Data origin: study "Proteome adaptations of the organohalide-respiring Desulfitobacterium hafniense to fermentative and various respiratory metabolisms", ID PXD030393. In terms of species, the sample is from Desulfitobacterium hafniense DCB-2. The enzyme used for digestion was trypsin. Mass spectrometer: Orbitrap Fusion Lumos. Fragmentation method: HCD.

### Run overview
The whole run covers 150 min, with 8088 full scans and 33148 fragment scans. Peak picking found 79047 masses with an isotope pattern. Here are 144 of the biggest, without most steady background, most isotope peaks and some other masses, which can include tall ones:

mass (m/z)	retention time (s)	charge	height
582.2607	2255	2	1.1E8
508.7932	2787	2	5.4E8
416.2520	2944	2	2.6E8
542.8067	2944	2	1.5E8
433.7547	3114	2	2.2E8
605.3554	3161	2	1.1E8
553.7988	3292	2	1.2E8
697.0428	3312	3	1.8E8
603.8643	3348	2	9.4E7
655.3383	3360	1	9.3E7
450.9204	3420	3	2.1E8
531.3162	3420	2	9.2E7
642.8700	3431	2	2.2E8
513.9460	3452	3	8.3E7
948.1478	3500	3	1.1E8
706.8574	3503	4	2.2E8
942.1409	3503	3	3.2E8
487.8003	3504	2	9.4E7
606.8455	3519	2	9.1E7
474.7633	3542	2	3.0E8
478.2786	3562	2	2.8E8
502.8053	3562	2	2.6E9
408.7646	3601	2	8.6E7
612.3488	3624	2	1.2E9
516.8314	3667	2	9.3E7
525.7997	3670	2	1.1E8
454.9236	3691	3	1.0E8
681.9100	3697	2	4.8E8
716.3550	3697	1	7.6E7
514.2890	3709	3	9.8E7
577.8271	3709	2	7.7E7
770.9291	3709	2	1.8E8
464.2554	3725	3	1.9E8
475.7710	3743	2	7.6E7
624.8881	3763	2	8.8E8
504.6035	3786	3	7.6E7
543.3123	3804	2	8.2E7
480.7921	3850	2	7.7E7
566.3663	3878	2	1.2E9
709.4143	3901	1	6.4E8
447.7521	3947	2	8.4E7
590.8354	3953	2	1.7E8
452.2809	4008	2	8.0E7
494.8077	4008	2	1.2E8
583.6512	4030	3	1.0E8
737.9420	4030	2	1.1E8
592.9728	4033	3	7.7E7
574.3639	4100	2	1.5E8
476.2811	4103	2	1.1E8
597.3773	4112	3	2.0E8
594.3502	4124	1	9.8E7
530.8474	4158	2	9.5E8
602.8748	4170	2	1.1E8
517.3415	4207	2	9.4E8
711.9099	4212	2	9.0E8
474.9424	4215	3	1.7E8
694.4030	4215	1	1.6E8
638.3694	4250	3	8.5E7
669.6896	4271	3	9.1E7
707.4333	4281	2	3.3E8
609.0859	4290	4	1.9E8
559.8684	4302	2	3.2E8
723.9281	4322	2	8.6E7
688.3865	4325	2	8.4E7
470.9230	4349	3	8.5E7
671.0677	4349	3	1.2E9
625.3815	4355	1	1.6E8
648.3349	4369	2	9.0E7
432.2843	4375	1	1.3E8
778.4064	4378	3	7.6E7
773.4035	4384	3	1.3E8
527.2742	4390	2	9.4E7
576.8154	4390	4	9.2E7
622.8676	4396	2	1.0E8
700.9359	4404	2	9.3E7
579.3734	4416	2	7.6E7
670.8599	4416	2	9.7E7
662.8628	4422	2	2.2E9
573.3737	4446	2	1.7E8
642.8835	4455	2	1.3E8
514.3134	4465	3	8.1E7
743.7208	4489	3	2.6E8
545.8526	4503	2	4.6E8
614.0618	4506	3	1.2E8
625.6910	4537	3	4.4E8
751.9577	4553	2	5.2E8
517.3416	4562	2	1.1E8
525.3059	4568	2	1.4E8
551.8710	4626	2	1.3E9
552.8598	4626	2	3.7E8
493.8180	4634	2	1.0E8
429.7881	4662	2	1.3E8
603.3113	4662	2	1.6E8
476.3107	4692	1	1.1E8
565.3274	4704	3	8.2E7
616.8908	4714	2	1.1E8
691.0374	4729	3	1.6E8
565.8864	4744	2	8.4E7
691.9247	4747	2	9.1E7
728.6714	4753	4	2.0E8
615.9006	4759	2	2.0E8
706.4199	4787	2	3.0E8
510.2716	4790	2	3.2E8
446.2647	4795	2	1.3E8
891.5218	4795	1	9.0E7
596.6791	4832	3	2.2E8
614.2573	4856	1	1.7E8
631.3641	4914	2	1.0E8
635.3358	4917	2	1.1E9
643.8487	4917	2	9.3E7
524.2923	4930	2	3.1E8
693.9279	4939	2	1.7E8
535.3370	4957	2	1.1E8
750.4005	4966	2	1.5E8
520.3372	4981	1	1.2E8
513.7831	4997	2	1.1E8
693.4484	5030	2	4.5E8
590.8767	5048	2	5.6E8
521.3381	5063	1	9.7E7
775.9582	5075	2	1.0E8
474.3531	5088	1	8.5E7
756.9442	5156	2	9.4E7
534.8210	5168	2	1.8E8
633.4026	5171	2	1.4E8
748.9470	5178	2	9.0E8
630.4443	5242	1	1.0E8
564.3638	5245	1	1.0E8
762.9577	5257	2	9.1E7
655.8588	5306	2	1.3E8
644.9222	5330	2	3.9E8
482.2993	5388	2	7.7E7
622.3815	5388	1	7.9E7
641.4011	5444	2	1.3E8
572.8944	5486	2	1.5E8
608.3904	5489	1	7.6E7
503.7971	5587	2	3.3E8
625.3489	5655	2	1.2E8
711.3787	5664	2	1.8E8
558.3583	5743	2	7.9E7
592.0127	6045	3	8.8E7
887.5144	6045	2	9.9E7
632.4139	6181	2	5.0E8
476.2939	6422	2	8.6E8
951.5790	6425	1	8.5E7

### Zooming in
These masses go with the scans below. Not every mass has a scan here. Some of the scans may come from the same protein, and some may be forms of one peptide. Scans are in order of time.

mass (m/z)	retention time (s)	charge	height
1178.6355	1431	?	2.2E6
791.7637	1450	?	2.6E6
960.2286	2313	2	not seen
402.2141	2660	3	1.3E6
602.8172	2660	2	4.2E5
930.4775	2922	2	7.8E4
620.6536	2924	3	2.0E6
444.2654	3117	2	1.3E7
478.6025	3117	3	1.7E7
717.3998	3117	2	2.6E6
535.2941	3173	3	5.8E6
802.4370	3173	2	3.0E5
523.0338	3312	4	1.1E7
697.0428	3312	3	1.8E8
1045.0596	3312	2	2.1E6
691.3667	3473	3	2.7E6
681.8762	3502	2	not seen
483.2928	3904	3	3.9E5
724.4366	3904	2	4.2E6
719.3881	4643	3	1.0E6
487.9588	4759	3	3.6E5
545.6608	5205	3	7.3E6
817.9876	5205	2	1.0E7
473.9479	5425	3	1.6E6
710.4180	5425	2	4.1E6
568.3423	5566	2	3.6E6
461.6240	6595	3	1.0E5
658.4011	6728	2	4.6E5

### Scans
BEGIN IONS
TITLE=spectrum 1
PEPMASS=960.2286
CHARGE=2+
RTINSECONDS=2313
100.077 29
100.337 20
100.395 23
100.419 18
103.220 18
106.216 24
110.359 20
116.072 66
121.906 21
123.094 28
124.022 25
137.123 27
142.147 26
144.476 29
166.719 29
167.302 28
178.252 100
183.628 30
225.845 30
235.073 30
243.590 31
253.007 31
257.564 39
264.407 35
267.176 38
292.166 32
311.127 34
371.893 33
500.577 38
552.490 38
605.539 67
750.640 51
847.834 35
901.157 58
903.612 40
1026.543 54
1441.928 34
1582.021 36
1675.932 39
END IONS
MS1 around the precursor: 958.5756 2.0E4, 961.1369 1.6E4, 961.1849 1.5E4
Explained peaks: no assignments
Sequence: no confident match

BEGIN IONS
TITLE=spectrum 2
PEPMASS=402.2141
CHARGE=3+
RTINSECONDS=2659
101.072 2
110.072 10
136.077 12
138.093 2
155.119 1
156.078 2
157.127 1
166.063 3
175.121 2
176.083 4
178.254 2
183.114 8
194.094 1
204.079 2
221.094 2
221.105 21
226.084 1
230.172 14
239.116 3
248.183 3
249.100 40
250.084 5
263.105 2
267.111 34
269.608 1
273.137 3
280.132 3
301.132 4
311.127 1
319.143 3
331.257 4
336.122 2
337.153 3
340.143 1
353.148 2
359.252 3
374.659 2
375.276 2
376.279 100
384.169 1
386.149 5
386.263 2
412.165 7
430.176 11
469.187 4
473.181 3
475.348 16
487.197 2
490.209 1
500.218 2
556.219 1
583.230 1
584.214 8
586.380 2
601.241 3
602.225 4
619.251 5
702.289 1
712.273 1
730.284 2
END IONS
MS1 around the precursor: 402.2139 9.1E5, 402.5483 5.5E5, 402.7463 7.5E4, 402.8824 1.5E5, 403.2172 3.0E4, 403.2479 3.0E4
Explained peaks:
101.072  immonium Q
110.072  immonium H
136.077  immonium Y
221.094  int. YG
230.172  cleaved tag
239.116  a2
249.100  b2-H2O
267.111  b2
273.137  int. HY-CO
301.132  int. HY
336.122  int. YGD
359.252  y1-NH3
376.279  y1
412.165  b3-H2O
430.176  b3
469.187  b4-H2O
473.181  int. HYGD
475.348  y2
487.197  b4
584.214  b5-H2O
586.380  y3-NH3
602.225  b5
702.289  a6
712.273  b6-H2O
730.284  b6
Sequence: EHYGDQVK(+229.16)
Match confidence: 99%

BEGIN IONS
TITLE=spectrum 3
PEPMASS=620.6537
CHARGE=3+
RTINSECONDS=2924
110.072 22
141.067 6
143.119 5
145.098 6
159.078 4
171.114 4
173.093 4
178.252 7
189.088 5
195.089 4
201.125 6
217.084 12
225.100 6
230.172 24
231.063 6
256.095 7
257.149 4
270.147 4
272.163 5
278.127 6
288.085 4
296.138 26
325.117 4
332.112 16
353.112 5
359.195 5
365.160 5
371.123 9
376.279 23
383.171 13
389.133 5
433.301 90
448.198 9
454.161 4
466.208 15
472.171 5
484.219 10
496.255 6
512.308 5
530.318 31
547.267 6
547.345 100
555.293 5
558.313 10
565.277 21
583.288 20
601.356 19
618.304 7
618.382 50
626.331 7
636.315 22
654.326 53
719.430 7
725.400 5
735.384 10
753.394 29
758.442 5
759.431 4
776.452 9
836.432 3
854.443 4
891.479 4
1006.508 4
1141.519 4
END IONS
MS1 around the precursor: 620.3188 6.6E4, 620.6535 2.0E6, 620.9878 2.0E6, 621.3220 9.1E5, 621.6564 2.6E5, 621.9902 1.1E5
Explained peaks:
110.072  immonium H
141.067  b2-H2O
143.119  int. VA-CO
145.098  int. TA-CO
159.078  b2
171.114  int. VA
173.093  int. TA
189.088  int. ST
195.089  int. GH
201.125  int. TV
217.084  int. TD
225.100  int. HS
230.172  cleaved tag
231.063  int. DD
272.163  int. TVA
278.127  b3-H2O
288.085  int. DDG
296.138  b3
332.112  int. TDD
359.195  int. STVA
365.160  b4-H2O
376.279  y1
383.171  b4
389.133  int. TDDG
433.301  y2
466.208  b5-H2O
484.219  b5
530.318  y3-NH3
547.345  y3
555.293  a6
565.277  b6-H2O
583.288  b6
601.356  y4-NH3
618.382  y4
626.331  a7
636.315  b7-H2O
654.326  b7
719.430  y5
725.400  a8
735.384  b8-H2O
753.394  b8
758.442  y6-H2O
759.431  y6-NH3
776.452  y6
836.432  b9-H2O
854.443  b9
891.479  y7
1006.508  y8
1141.519  b12
Sequence: TGHSTVAVTDDGTANGK(+229.16)
Match confidence: 99%

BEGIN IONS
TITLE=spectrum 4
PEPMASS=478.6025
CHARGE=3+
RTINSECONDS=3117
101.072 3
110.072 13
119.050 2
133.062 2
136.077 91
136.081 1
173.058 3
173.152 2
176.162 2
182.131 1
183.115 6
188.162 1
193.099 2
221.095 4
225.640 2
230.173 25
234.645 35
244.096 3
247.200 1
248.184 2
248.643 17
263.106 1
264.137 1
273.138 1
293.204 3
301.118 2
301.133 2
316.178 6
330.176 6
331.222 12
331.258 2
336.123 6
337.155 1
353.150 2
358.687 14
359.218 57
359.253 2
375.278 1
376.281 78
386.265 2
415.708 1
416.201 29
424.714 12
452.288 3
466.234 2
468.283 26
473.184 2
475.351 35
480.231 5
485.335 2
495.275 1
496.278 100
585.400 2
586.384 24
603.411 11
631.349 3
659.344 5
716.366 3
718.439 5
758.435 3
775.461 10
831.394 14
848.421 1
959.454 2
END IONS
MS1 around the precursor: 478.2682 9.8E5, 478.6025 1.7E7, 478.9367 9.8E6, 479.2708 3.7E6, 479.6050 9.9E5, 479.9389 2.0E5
Compared with scan 2, this peptide measures about 229.17 Da heavier. The peaks in common include that scan's y1 and y2. Moved by the same mass: that scan's b2 to 496.278, b3 to 659.344, b4 to 716.366, b5 to 831.394, b6 to 959.454.
Explained peaks:
101.072  immonium Q
110.072  immonium H
136.077  immonium Y
173.058  int. GD
193.099  int. YG-CO
221.095  int. YG
230.173  cleaved tag
244.096  int. DQ
248.643  b2++
273.138  int. HY-CO
301.118  int. GDQ
301.133  int. HY
330.176  b3++
331.222  a1
336.123  int. YGD
358.687  b4++
359.218  b1
359.253  y1-NH3
376.281  y1
416.201  b5++
468.283  a2
473.184  int. HYGD
475.351  y2
480.231  b6++
496.278  b2
585.400  y3-H2O
586.384  y3-NH3
603.411  y3
631.349  a3
659.344  b3
716.366  b4
718.439  y4
758.435  y5-NH3
775.461  y5
831.394  b5
959.454  b6
Sequence: (+229.16)-EHYGDQVK(+229.16)
Match confidence: 99%

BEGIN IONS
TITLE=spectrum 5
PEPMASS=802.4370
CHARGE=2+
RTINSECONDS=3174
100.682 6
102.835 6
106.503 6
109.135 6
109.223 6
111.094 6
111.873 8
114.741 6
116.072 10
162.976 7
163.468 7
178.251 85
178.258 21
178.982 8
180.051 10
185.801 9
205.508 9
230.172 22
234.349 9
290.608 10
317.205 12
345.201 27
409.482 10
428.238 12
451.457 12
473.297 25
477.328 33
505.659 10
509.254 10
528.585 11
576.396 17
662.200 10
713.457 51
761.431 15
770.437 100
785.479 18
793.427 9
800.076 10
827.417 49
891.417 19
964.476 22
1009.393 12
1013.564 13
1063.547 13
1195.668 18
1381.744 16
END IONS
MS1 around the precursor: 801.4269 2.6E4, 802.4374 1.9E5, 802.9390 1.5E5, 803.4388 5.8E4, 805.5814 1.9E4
Explained peaks:
230.172  cleaved tag
317.205  a1
345.201  b1
428.238  b2-CH4SO
477.328  y2
576.396  y3
713.457  y4
770.437  precursor-CH4SO++
793.427  precursor-H2O++
827.417  b6-CH4SO
891.417  b6
964.476  b7-CH4SO
1013.564  y7
1063.547  b8-CH4SO
1195.668  y9-CH4SO
Sequence: (+229.16)-DM(+15.99)VGQDHVTK(+229.16)
Match confidence: 99%

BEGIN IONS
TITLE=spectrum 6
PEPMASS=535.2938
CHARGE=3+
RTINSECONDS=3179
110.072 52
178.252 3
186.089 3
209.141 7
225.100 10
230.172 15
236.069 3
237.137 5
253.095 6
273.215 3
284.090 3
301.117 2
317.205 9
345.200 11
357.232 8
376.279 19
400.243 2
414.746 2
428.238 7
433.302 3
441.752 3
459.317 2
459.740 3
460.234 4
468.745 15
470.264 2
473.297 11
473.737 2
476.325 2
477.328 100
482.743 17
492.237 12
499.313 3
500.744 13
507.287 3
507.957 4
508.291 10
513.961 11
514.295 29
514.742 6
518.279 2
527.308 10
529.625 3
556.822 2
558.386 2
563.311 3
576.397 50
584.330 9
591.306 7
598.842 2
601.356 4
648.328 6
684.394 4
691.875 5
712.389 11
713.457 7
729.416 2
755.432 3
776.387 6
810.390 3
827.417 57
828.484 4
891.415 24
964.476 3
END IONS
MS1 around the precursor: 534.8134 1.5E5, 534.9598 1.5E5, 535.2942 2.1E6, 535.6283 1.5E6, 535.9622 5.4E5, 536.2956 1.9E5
The same neutral mass as scan 5, in a different charge state and at about the same time. Shared peaks include that scan's b1, b6, y2, y3 and y4.
Explained peaks:
110.072  immonium H
186.089  int. GQ
209.141  int. HV-CO
225.100  int. DH-CO
230.172  cleaved tag
237.137  int. HV
253.095  int. DH
301.117  int. GQD
317.205  a1
345.200  b1
357.232  y4++
376.279  y1
414.746  y5++
428.238  b2-CH4SO
459.317  y2-H2O
470.264  y6-NH3++
477.328  y2
492.237  b2
507.287  y7++
513.961  precursor-CH4SO+++
514.742  b7++
527.308  b3-CH4SO
556.822  y8++
558.386  y3-H2O
563.311  a3
576.397  y3
584.330  b4-CH4SO
591.306  b3
648.328  b4
712.389  b5-CH4SO
713.457  y4
776.387  b5
827.417  b6-CH4SO
828.484  y5
891.415  b6
964.476  b7-CH4SO
Sequence: (+229.16)-DM(+15.99)VGQDHVTK(+229.16)
Match confidence: 99%

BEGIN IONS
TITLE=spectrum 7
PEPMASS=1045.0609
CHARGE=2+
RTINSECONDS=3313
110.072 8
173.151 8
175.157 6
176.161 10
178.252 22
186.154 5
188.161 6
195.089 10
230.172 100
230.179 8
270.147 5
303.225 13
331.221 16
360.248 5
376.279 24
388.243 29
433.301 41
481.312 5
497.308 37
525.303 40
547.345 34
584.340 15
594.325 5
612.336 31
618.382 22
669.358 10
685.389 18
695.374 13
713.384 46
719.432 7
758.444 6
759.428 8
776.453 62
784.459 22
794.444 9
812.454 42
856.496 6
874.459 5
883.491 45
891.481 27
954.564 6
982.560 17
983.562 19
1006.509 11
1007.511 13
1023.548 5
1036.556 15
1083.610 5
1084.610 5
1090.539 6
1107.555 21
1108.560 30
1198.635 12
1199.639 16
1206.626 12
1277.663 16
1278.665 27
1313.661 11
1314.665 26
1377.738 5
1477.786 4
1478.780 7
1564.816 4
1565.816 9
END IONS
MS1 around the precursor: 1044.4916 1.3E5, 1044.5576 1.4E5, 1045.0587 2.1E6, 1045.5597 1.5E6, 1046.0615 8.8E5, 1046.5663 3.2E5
Against scan 3, this peptide measures about 229.17 Da heavier. The peaks in common include scan 3's y1, y2, y3, y4, y5, y6, y7 and y8. Moved by the same mass: scan 3's b2 to 388.243, b3 to 525.303, b4 to 612.336, b5 to 713.384, b6 to 812.454.
Explained peaks:
110.072  immonium H
195.089  int. GH
230.172  cleaved tag
303.225  a1
331.221  b1
360.248  a2
376.279  y1
388.243  b2
433.301  y2
497.308  a3
525.303  b3
547.345  y3
584.340  a4
594.325  b4-H2O
612.336  b4
618.382  y4
685.389  a5
695.374  b5-H2O
713.384  b5
719.432  y5
758.444  y6-H2O
759.428  y6-NH3
776.453  y6
784.459  a6
794.444  b6-H2O
812.454  b6
874.459  y7-NH3
883.491  b7
891.481  y7
954.564  a8
982.560  b8
983.562  b8 iso1
1006.509  y8
1007.511  y8 iso1
1083.610  b9
1084.610  b9 iso1
1090.539  y9-NH3
1107.555  y9
1198.635  b10
1199.639  b10 iso1
1206.626  y10
1277.663  y11
1313.661  b11
1477.786  y13
1478.780  y13 iso1
1564.816  y14
Sequence: (+229.16)-TGHSTVAVTDDGTANGK(+229.16)
Match confidence: 99%

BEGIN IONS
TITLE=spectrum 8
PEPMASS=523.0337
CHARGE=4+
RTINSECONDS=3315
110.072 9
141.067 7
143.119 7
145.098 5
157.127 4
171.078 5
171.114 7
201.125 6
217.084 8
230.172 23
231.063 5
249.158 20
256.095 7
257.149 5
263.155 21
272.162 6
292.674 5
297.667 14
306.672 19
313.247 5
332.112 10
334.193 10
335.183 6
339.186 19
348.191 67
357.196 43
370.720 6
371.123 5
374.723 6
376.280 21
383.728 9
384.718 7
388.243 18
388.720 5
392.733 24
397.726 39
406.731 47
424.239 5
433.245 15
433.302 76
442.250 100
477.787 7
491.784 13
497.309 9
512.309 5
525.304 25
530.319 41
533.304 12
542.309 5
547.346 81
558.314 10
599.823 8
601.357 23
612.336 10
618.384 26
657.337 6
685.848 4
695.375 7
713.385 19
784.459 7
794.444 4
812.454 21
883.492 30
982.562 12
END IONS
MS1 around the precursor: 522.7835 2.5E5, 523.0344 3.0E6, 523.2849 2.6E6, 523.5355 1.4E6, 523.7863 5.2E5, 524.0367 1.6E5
The same neutral mass as scan 7, in a different charge state and at about the same time. The peaks in common include scan 7's b5, b6, b7, b8, y1, y2, y3 and y4.
Explained peaks:
110.072  immonium H
143.119  int. VA-CO
171.114  int. VA
201.125  int. TV
217.084  int. TD
230.172  cleaved tag
231.063  int. DD
263.155  b3++
272.162  int. TVA
297.667  b4-H2O++
306.672  b4++
332.112  int. TDD
348.191  b5-H2O++
357.196  b5++
376.280  y1
388.243  b2
397.726  b6-H2O++
406.731  b6++
433.245  b7-H2O++
433.302  y2
442.250  b7++
491.784  b8++
497.309  a3
525.304  b3
530.319  y3-NH3
533.304  b9-H2O++
542.309  b9++
547.346  y3
599.823  b10++
601.357  y4-NH3
612.336  b4
618.384  y4
657.337  b11++
685.848  b12++
695.375  b5-H2O
713.385  b5
784.459  a6
794.444  b6-H2O
812.454  b6
883.492  b7
982.562  b8
Sequence: (+229.16)-TGHSTVAVTDDGTANGK(+229.16)
Match confidence: 99%

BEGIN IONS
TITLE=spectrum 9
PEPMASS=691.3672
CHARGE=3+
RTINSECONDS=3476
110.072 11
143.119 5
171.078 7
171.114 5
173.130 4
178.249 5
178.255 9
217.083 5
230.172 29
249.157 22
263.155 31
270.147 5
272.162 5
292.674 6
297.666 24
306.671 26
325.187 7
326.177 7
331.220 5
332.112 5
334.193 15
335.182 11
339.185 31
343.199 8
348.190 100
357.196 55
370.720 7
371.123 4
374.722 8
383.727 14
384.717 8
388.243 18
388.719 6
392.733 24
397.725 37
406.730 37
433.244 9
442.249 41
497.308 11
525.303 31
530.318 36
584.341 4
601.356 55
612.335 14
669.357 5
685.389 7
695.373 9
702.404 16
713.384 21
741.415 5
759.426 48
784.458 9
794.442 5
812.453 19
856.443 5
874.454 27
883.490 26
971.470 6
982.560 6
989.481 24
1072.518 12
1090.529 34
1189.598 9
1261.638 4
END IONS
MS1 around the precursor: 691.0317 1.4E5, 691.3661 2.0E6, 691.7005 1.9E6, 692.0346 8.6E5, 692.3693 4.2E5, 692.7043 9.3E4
Compared with scan 8, this peptide measures about 17.03 Da lighter. Shared peaks include that scan's b4++, b5, b5++, b6, b6++, b7, b7++ and b8. Moved by the same mass: that scan's y3 to 530.318, y4 to 601.356.
Explained peaks:
110.072  immonium H
143.119  int. VA-CO
171.114  int. VA
217.083  int. TD
230.172  cleaved tag
263.155  b3++
272.162  int. TVA
297.666  b4-H2O++
306.671  b4++
331.220  b1
332.112  int. TDD
348.190  b5-H2O++
357.196  b5++
388.243  b2
397.725  b6-H2O++
406.730  b6++
433.244  b7-H2O++
442.249  b7++
497.308  a3
525.303  b3
530.318  y3
584.341  a4
601.356  y4
612.335  b4
685.389  a5
695.373  b5-H2O
702.404  y5
713.384  b5
741.415  y6-H2O
759.426  y6
784.458  a6
794.442  b6-H2O
812.453  b6
856.443  y7-H2O
874.454  y7
883.490  b7
971.470  y8-H2O
982.560  b8
989.481  y8
1072.518  y9-H2O
1090.529  y9
1189.598  y10
Sequence: (+229.16)-TGHSTVAVTDDGTAN(-17.03)GK(+229.16)
Match confidence: 75%

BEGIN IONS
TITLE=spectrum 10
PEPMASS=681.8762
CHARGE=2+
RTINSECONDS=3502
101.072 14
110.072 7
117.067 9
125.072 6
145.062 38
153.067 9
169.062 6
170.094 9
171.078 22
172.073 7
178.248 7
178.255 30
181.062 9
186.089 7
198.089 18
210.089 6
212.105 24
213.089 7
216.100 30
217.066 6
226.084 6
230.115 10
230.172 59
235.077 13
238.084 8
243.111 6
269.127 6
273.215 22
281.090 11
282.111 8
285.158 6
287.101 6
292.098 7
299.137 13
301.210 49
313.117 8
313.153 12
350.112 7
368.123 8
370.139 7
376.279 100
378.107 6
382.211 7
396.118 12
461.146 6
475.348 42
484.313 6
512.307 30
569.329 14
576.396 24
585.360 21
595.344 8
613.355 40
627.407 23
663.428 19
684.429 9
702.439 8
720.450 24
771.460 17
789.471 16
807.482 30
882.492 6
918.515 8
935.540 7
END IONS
Explained peaks: no assignments
Sequence: unknown

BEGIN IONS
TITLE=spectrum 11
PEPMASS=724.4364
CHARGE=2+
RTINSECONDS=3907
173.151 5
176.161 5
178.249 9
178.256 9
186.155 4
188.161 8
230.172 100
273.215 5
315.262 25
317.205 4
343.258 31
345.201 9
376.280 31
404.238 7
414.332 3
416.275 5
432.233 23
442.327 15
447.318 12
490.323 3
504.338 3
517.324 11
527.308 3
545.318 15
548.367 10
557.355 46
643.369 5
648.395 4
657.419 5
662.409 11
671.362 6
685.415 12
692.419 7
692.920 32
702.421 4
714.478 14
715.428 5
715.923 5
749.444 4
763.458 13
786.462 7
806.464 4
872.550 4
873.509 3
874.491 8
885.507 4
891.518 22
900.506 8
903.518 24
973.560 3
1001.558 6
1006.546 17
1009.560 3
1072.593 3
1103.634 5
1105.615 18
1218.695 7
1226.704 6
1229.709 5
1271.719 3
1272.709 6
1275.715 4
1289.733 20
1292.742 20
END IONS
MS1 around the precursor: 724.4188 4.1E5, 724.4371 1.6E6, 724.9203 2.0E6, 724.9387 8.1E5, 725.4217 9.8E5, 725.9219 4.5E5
Explained peaks:
230.172  cleaved tag
315.262  a1
343.258  b1
376.280  y1
414.332  a2
442.327  b2
447.318  y2
548.367  y3
557.355  b3
657.419  a4
662.409  y4
685.415  b4
715.428  precursor-H2O++
715.923  precursor-NH3++
763.458  y5
786.462  b5
873.509  y6-H2O
874.491  y6-NH3
891.518  y6
900.506  b6
973.560  a7
1001.558  b7
1006.546  y7
1072.593  b8
1105.615  y8
Sequence: (+229.16)-IVDQTNTAK(+229.16)
Match confidence: 99%

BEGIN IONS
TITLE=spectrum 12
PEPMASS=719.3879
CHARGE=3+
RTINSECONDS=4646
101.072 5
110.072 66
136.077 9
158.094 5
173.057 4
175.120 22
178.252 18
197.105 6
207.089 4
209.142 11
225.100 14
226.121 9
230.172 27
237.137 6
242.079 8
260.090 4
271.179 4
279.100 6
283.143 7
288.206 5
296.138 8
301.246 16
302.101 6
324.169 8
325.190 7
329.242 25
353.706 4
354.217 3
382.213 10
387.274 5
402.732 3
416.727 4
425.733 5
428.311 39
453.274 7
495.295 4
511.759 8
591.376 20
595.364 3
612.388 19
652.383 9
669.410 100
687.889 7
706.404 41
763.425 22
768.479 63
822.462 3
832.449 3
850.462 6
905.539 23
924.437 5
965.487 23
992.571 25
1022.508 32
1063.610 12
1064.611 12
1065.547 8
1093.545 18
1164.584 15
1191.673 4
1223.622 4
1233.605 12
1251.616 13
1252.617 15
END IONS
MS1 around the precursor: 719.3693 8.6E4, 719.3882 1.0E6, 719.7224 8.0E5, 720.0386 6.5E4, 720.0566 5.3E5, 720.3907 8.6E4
Explained peaks:
101.072  immonium Q
110.072  immonium H
136.077  immonium Y
158.094  y1-NH3
173.057  int. DG
175.120  y1
197.105  int. SH-CO
207.089  int. SH-H2O
209.142  int. HV-CO
225.100  int. SH
226.121  int. PQ
230.172  cleaved tag
237.137  int. HV
242.079  int. DGS-H2O
260.090  int. DGS
271.179  y2-NH3
279.100  int. YD
283.143  int. GPQ
288.206  y2
296.138  int. ASH
301.246  a1
324.169  int. SHV
325.190  int. PQV
329.242  b1
382.213  int. VGPQ
387.274  y3
428.311  b2
453.274  y8++
591.376  b3
595.364  y5-NH3
612.388  y5
652.383  y6-NH3
669.410  y6
706.404  b4
763.425  b5
768.479  y7
822.462  a6
832.449  b6-H2O
850.462  b6
905.539  y8
965.487  b7
992.571  y9
1022.508  b8
1063.610  y10
1064.611  y10 iso1
1065.547  a9
1093.545  b9
1164.584  b10
1191.673  y12
1223.622  a11
1233.605  b11-H2O
1251.616  b11
1252.617  b11 iso1
Sequence: (+229.16)-VVYDGSN(+0.98)GAASHVGPQVLR
Match confidence: 99%

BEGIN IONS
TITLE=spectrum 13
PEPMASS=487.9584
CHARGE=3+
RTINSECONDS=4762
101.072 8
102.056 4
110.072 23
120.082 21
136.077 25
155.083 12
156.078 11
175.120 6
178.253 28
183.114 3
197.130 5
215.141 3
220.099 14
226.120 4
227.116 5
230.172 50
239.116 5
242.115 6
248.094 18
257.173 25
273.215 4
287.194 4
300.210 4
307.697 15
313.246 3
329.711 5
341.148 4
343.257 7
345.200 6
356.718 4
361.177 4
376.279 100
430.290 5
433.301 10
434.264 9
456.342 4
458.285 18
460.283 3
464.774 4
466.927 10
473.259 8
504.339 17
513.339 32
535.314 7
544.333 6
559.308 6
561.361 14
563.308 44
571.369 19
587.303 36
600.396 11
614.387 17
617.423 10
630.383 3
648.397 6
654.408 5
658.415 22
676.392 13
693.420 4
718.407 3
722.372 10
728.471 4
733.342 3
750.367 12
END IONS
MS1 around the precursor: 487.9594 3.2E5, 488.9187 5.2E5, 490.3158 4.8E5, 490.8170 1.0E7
Explained peaks:
101.072  immonium Q
102.056  immonium E
120.082  immonium F
230.172  cleaved tag
287.194  b1
329.711  y4++
376.279  y1
434.264  b2
504.339  y2
535.314  a3
544.333  y3-NH3
561.361  y3
563.308  b3
648.397  a4
658.415  y4
676.392  b4
Sequence: (+229.16)-GFELQPGQK(+229.16)
Match confidence: 99%

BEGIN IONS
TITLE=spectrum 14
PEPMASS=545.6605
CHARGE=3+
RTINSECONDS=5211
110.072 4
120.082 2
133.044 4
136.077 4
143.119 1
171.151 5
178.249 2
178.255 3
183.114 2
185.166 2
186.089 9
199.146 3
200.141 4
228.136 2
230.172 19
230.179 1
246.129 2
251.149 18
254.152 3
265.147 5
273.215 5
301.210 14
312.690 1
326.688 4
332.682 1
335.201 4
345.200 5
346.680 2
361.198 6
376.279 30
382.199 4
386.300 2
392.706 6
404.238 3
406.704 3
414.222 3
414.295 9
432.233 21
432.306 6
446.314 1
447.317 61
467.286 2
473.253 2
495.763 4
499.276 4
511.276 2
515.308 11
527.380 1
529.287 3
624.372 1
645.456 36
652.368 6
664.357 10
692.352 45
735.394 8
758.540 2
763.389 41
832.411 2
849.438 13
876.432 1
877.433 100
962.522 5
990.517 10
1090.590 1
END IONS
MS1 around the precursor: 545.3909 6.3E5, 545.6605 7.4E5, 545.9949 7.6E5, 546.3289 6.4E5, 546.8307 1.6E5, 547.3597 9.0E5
Explained peaks:
136.077  immonium Y
171.151  int. VV-CO
186.089  int. AN
199.146  int. VV
200.141  int. NI-CO
228.136  int. NI
230.172  cleaved tag
345.200  b1
376.279  y1
404.238  a2
414.222  b2-H2O
432.233  b2
447.317  y2
511.276  b3-H2O
529.287  b3
645.456  y4
664.357  a4
692.352  b4
735.394  a5
758.540  y5
763.389  b5
849.438  a6
877.433  b6
962.522  a7
990.517  b7
Sequence: (+229.16)-DSPYANIVVAK(+229.16)
Match confidence: 99%

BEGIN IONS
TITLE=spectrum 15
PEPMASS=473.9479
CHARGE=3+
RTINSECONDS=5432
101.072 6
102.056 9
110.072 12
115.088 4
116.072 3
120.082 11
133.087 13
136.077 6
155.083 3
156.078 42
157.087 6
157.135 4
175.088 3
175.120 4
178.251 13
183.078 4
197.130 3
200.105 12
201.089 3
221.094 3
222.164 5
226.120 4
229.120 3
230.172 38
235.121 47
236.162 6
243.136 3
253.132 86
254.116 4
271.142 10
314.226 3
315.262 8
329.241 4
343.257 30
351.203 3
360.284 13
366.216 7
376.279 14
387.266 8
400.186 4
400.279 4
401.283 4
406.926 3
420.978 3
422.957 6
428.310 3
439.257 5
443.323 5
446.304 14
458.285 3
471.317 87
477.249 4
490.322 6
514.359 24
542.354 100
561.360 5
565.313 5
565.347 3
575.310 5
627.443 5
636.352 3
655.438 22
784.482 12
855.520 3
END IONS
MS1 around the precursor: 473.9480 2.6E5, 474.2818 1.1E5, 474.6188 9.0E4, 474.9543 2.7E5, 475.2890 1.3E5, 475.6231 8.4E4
Explained peaks:
101.072  immonium Q
102.056  immonium E
110.072  immonium H
156.078  y1
183.078  int. EA-H2O
200.105  int. QA
201.089  int. EA
230.172  cleaved tag
235.121  y2-H2O
243.136  int. IE
253.132  y2
271.142  int. AAQ
315.262  a1
343.257  b1
366.216  y3
400.186  int. EAAQ
443.323  a2
471.317  b2
477.249  y4-NH3
514.359  a3
542.354  b3
565.313  y5
627.443  a4
636.352  y6
655.438  b4
784.482  b5
855.520  b6
Sequence: (+229.16)-IQAIEAAQLPH
Match confidence: 99%

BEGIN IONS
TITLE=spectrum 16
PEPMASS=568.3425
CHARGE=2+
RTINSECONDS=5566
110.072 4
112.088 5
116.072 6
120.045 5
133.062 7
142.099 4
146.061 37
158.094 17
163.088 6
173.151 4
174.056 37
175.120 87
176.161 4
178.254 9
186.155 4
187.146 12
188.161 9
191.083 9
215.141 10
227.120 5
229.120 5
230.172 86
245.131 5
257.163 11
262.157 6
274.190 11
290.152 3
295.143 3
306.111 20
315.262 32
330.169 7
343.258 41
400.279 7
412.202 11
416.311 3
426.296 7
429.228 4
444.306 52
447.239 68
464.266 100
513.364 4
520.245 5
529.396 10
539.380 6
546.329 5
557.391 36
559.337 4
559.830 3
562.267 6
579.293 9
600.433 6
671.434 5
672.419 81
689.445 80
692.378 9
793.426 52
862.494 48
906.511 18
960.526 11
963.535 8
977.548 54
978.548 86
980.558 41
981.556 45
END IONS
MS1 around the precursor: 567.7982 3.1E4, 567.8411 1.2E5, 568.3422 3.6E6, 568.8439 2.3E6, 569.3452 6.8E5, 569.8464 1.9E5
Explained peaks:
112.088  immonium R-NH3
158.094  y1-NH3
175.120  y1
187.146  int. TI-CO
215.141  int. TI
229.120  int. ID
230.172  cleaved tag
257.163  y2-NH3
274.190  y2
290.152  y4++
306.111  int. DW(+3.99)
315.262  a1
330.169  int. TID
343.258  b1
416.311  a2
426.296  b2-H2O
444.306  b2
447.239  y3-NH3
464.266  y3
520.245  int. TIDW(+3.99)
529.396  a3
539.380  b3-H2O
557.391  b3
559.337  precursor-H2O++
559.830  precursor-NH3++
562.267  y4-NH3
579.293  y4
672.419  b4
692.378  y5
793.426  y6
862.494  b5
Sequence: (+229.16)-ITIDW(+3.99)VR
Match confidence: 90%

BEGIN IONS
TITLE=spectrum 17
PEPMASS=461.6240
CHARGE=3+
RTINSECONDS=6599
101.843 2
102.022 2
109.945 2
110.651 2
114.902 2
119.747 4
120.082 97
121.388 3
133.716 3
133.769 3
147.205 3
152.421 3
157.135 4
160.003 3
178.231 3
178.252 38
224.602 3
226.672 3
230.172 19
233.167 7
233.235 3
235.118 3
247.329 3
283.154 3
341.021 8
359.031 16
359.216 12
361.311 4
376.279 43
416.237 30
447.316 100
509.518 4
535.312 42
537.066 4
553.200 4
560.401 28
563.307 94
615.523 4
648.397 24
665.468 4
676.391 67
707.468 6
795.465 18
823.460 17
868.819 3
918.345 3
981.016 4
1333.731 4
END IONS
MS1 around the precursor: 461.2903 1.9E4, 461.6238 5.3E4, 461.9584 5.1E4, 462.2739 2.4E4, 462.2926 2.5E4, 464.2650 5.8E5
Explained peaks:
120.082  immonium F
230.172  cleaved tag
359.216  b1
376.279  y1
416.237  b2
447.316  y2
535.312  a3
560.401  y3
563.307  b3
648.397  a4
676.391  b4
707.468  y4
795.465  a5
823.460  b5
Sequence: (+229.16)-EGFLFLAK(+229.16)
Match confidence: 99%

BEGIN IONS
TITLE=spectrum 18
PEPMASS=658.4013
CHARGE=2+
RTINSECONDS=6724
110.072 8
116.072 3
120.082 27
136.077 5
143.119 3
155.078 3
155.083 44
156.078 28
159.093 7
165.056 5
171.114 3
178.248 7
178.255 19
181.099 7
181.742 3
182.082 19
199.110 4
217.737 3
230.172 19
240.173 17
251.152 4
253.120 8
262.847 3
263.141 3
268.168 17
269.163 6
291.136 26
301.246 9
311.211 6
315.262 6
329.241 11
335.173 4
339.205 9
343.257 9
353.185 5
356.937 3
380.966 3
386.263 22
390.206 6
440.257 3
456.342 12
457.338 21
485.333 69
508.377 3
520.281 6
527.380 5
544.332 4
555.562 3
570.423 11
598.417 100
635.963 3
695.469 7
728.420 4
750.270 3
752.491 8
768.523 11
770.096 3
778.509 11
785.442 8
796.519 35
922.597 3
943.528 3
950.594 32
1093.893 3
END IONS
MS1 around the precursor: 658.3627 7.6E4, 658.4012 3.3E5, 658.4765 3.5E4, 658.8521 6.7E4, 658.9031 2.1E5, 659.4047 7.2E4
Explained peaks:
136.077  immonium Y
143.119  int. GI-CO
155.083  int. PG
171.114  int. GI
181.099  int. PT-H2O
182.082  y1
199.110  int. PT
230.172  cleaved tag
253.120  y2
268.168  int. PGI
301.246  a1
329.241  b1
339.205  int. PGIA
353.185  int. PTPG
386.263  b2
457.338  a3
485.333  b3
520.281  y5
570.423  a4
598.417  b4
695.469  b5
768.523  a6
778.509  b6-H2O
796.519  b6
922.597  a8
950.594  b8
Sequence: (+229.16)-VGVLPTPGIAY
Match confidence: 99%

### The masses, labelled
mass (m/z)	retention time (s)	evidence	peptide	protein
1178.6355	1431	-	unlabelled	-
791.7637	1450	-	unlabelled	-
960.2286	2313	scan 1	unlabelled	-
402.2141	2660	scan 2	EHYGDQVK(+229.16)	IMP dehydrogenase (B8G1I1)
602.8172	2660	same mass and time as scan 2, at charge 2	EHYGDQVK(+229.16)	IMP dehydrogenase (B8G1I1)
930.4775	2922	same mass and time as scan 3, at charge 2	TGHSTVAVTDDGTANGK(+229.16)	IMP dehydrogenase (B8G1I1)
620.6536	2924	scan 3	TGHSTVAVTDDGTANGK(+229.16)	IMP dehydrogenase (B8G1I1)
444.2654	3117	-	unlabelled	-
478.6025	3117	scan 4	(+229.16)-EHYGDQVK(+229.16)	IMP dehydrogenase (B8G1I1)
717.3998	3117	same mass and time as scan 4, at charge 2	(+229.16)-EHYGDQVK(+229.16)	IMP dehydrogenase (B8G1I1)
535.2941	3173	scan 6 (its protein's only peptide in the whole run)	(+229.16)-DM(+15.99)VGQDHVTK(+229.16)	DNA-directed DNA polymerase (B8FY14) (rests on one peptide)
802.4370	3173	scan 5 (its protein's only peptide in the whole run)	(+229.16)-DM(+15.99)VGQDHVTK(+229.16)	DNA-directed DNA polymerase (B8FY14) (rests on one peptide)
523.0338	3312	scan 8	(+229.16)-TGHSTVAVTDDGTANGK(+229.16)	IMP dehydrogenase (B8G1I1)
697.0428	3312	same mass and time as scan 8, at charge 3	(+229.16)-TGHSTVAVTDDGTANGK(+229.16)	IMP dehydrogenase (B8G1I1)
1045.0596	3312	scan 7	(+229.16)-TGHSTVAVTDDGTANGK(+229.16)	IMP dehydrogenase (B8G1I1)
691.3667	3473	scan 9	(+229.16)-TGHSTVAVTDDGTAN(-17.03)GK(+229.16) (uncertain)	IMP dehydrogenase (B8G1I1), if the peptide is right
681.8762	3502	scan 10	unlabelled	-
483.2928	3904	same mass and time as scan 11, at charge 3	(+229.16)-IVDQTNTAK(+229.16)	Thioesterase superfamily protein (B8G028)
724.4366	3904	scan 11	(+229.16)-IVDQTNTAK(+229.16)	Thioesterase superfamily protein (B8G028)
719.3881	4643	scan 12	(+229.16)-VVYDGSN(+0.98)GAASHVGPQVLR	glmM
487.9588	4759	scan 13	(+229.16)-GFELQPGQK(+229.16)	pyrE
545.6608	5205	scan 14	(+229.16)-DSPYANIVVAK(+229.16)	Lipoprotein (B8FP12)
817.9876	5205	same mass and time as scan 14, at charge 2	(+229.16)-DSPYANIVVAK(+229.16)	Lipoprotein (B8FP12)
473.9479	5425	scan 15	(+229.16)-IQAIEAAQLPH	Lipoprotein (B8FP12)
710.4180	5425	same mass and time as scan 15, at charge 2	(+229.16)-IQAIEAAQLPH	Lipoprotein (B8FP12)
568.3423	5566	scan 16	(+229.16)-ITIDW(+3.99)VR	IMP dehydrogenase (B8G1I1)
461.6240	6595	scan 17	(+229.16)-EGFLFLAK(+229.16)	IMP dehydrogenase (B8G1I1)
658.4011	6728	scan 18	(+229.16)-VGVLPTPGIAY	glmM

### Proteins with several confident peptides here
- Scans 2, 3, 4, 7, 8, 16 and 17: 4 peptides of IMP dehydrogenase (Dhaf_3214, B8G1I1). These scans cover residues 126-142, 272-286 and 296-303 of its 503 residues. Scan 9 may belong here too.
- Scans 12 and 18: 2 peptides of Phosphoglucosamine mutase (glmM, Q24NW7). These scans cover residues 74-84 and 175-193 of its 445 residues.
- Scans 14 and 15: 2 peptides of Lipoprotein (Dhaf_1485, B8FP12). These scans cover residues 189-199 and 234-244 of its 281 residues.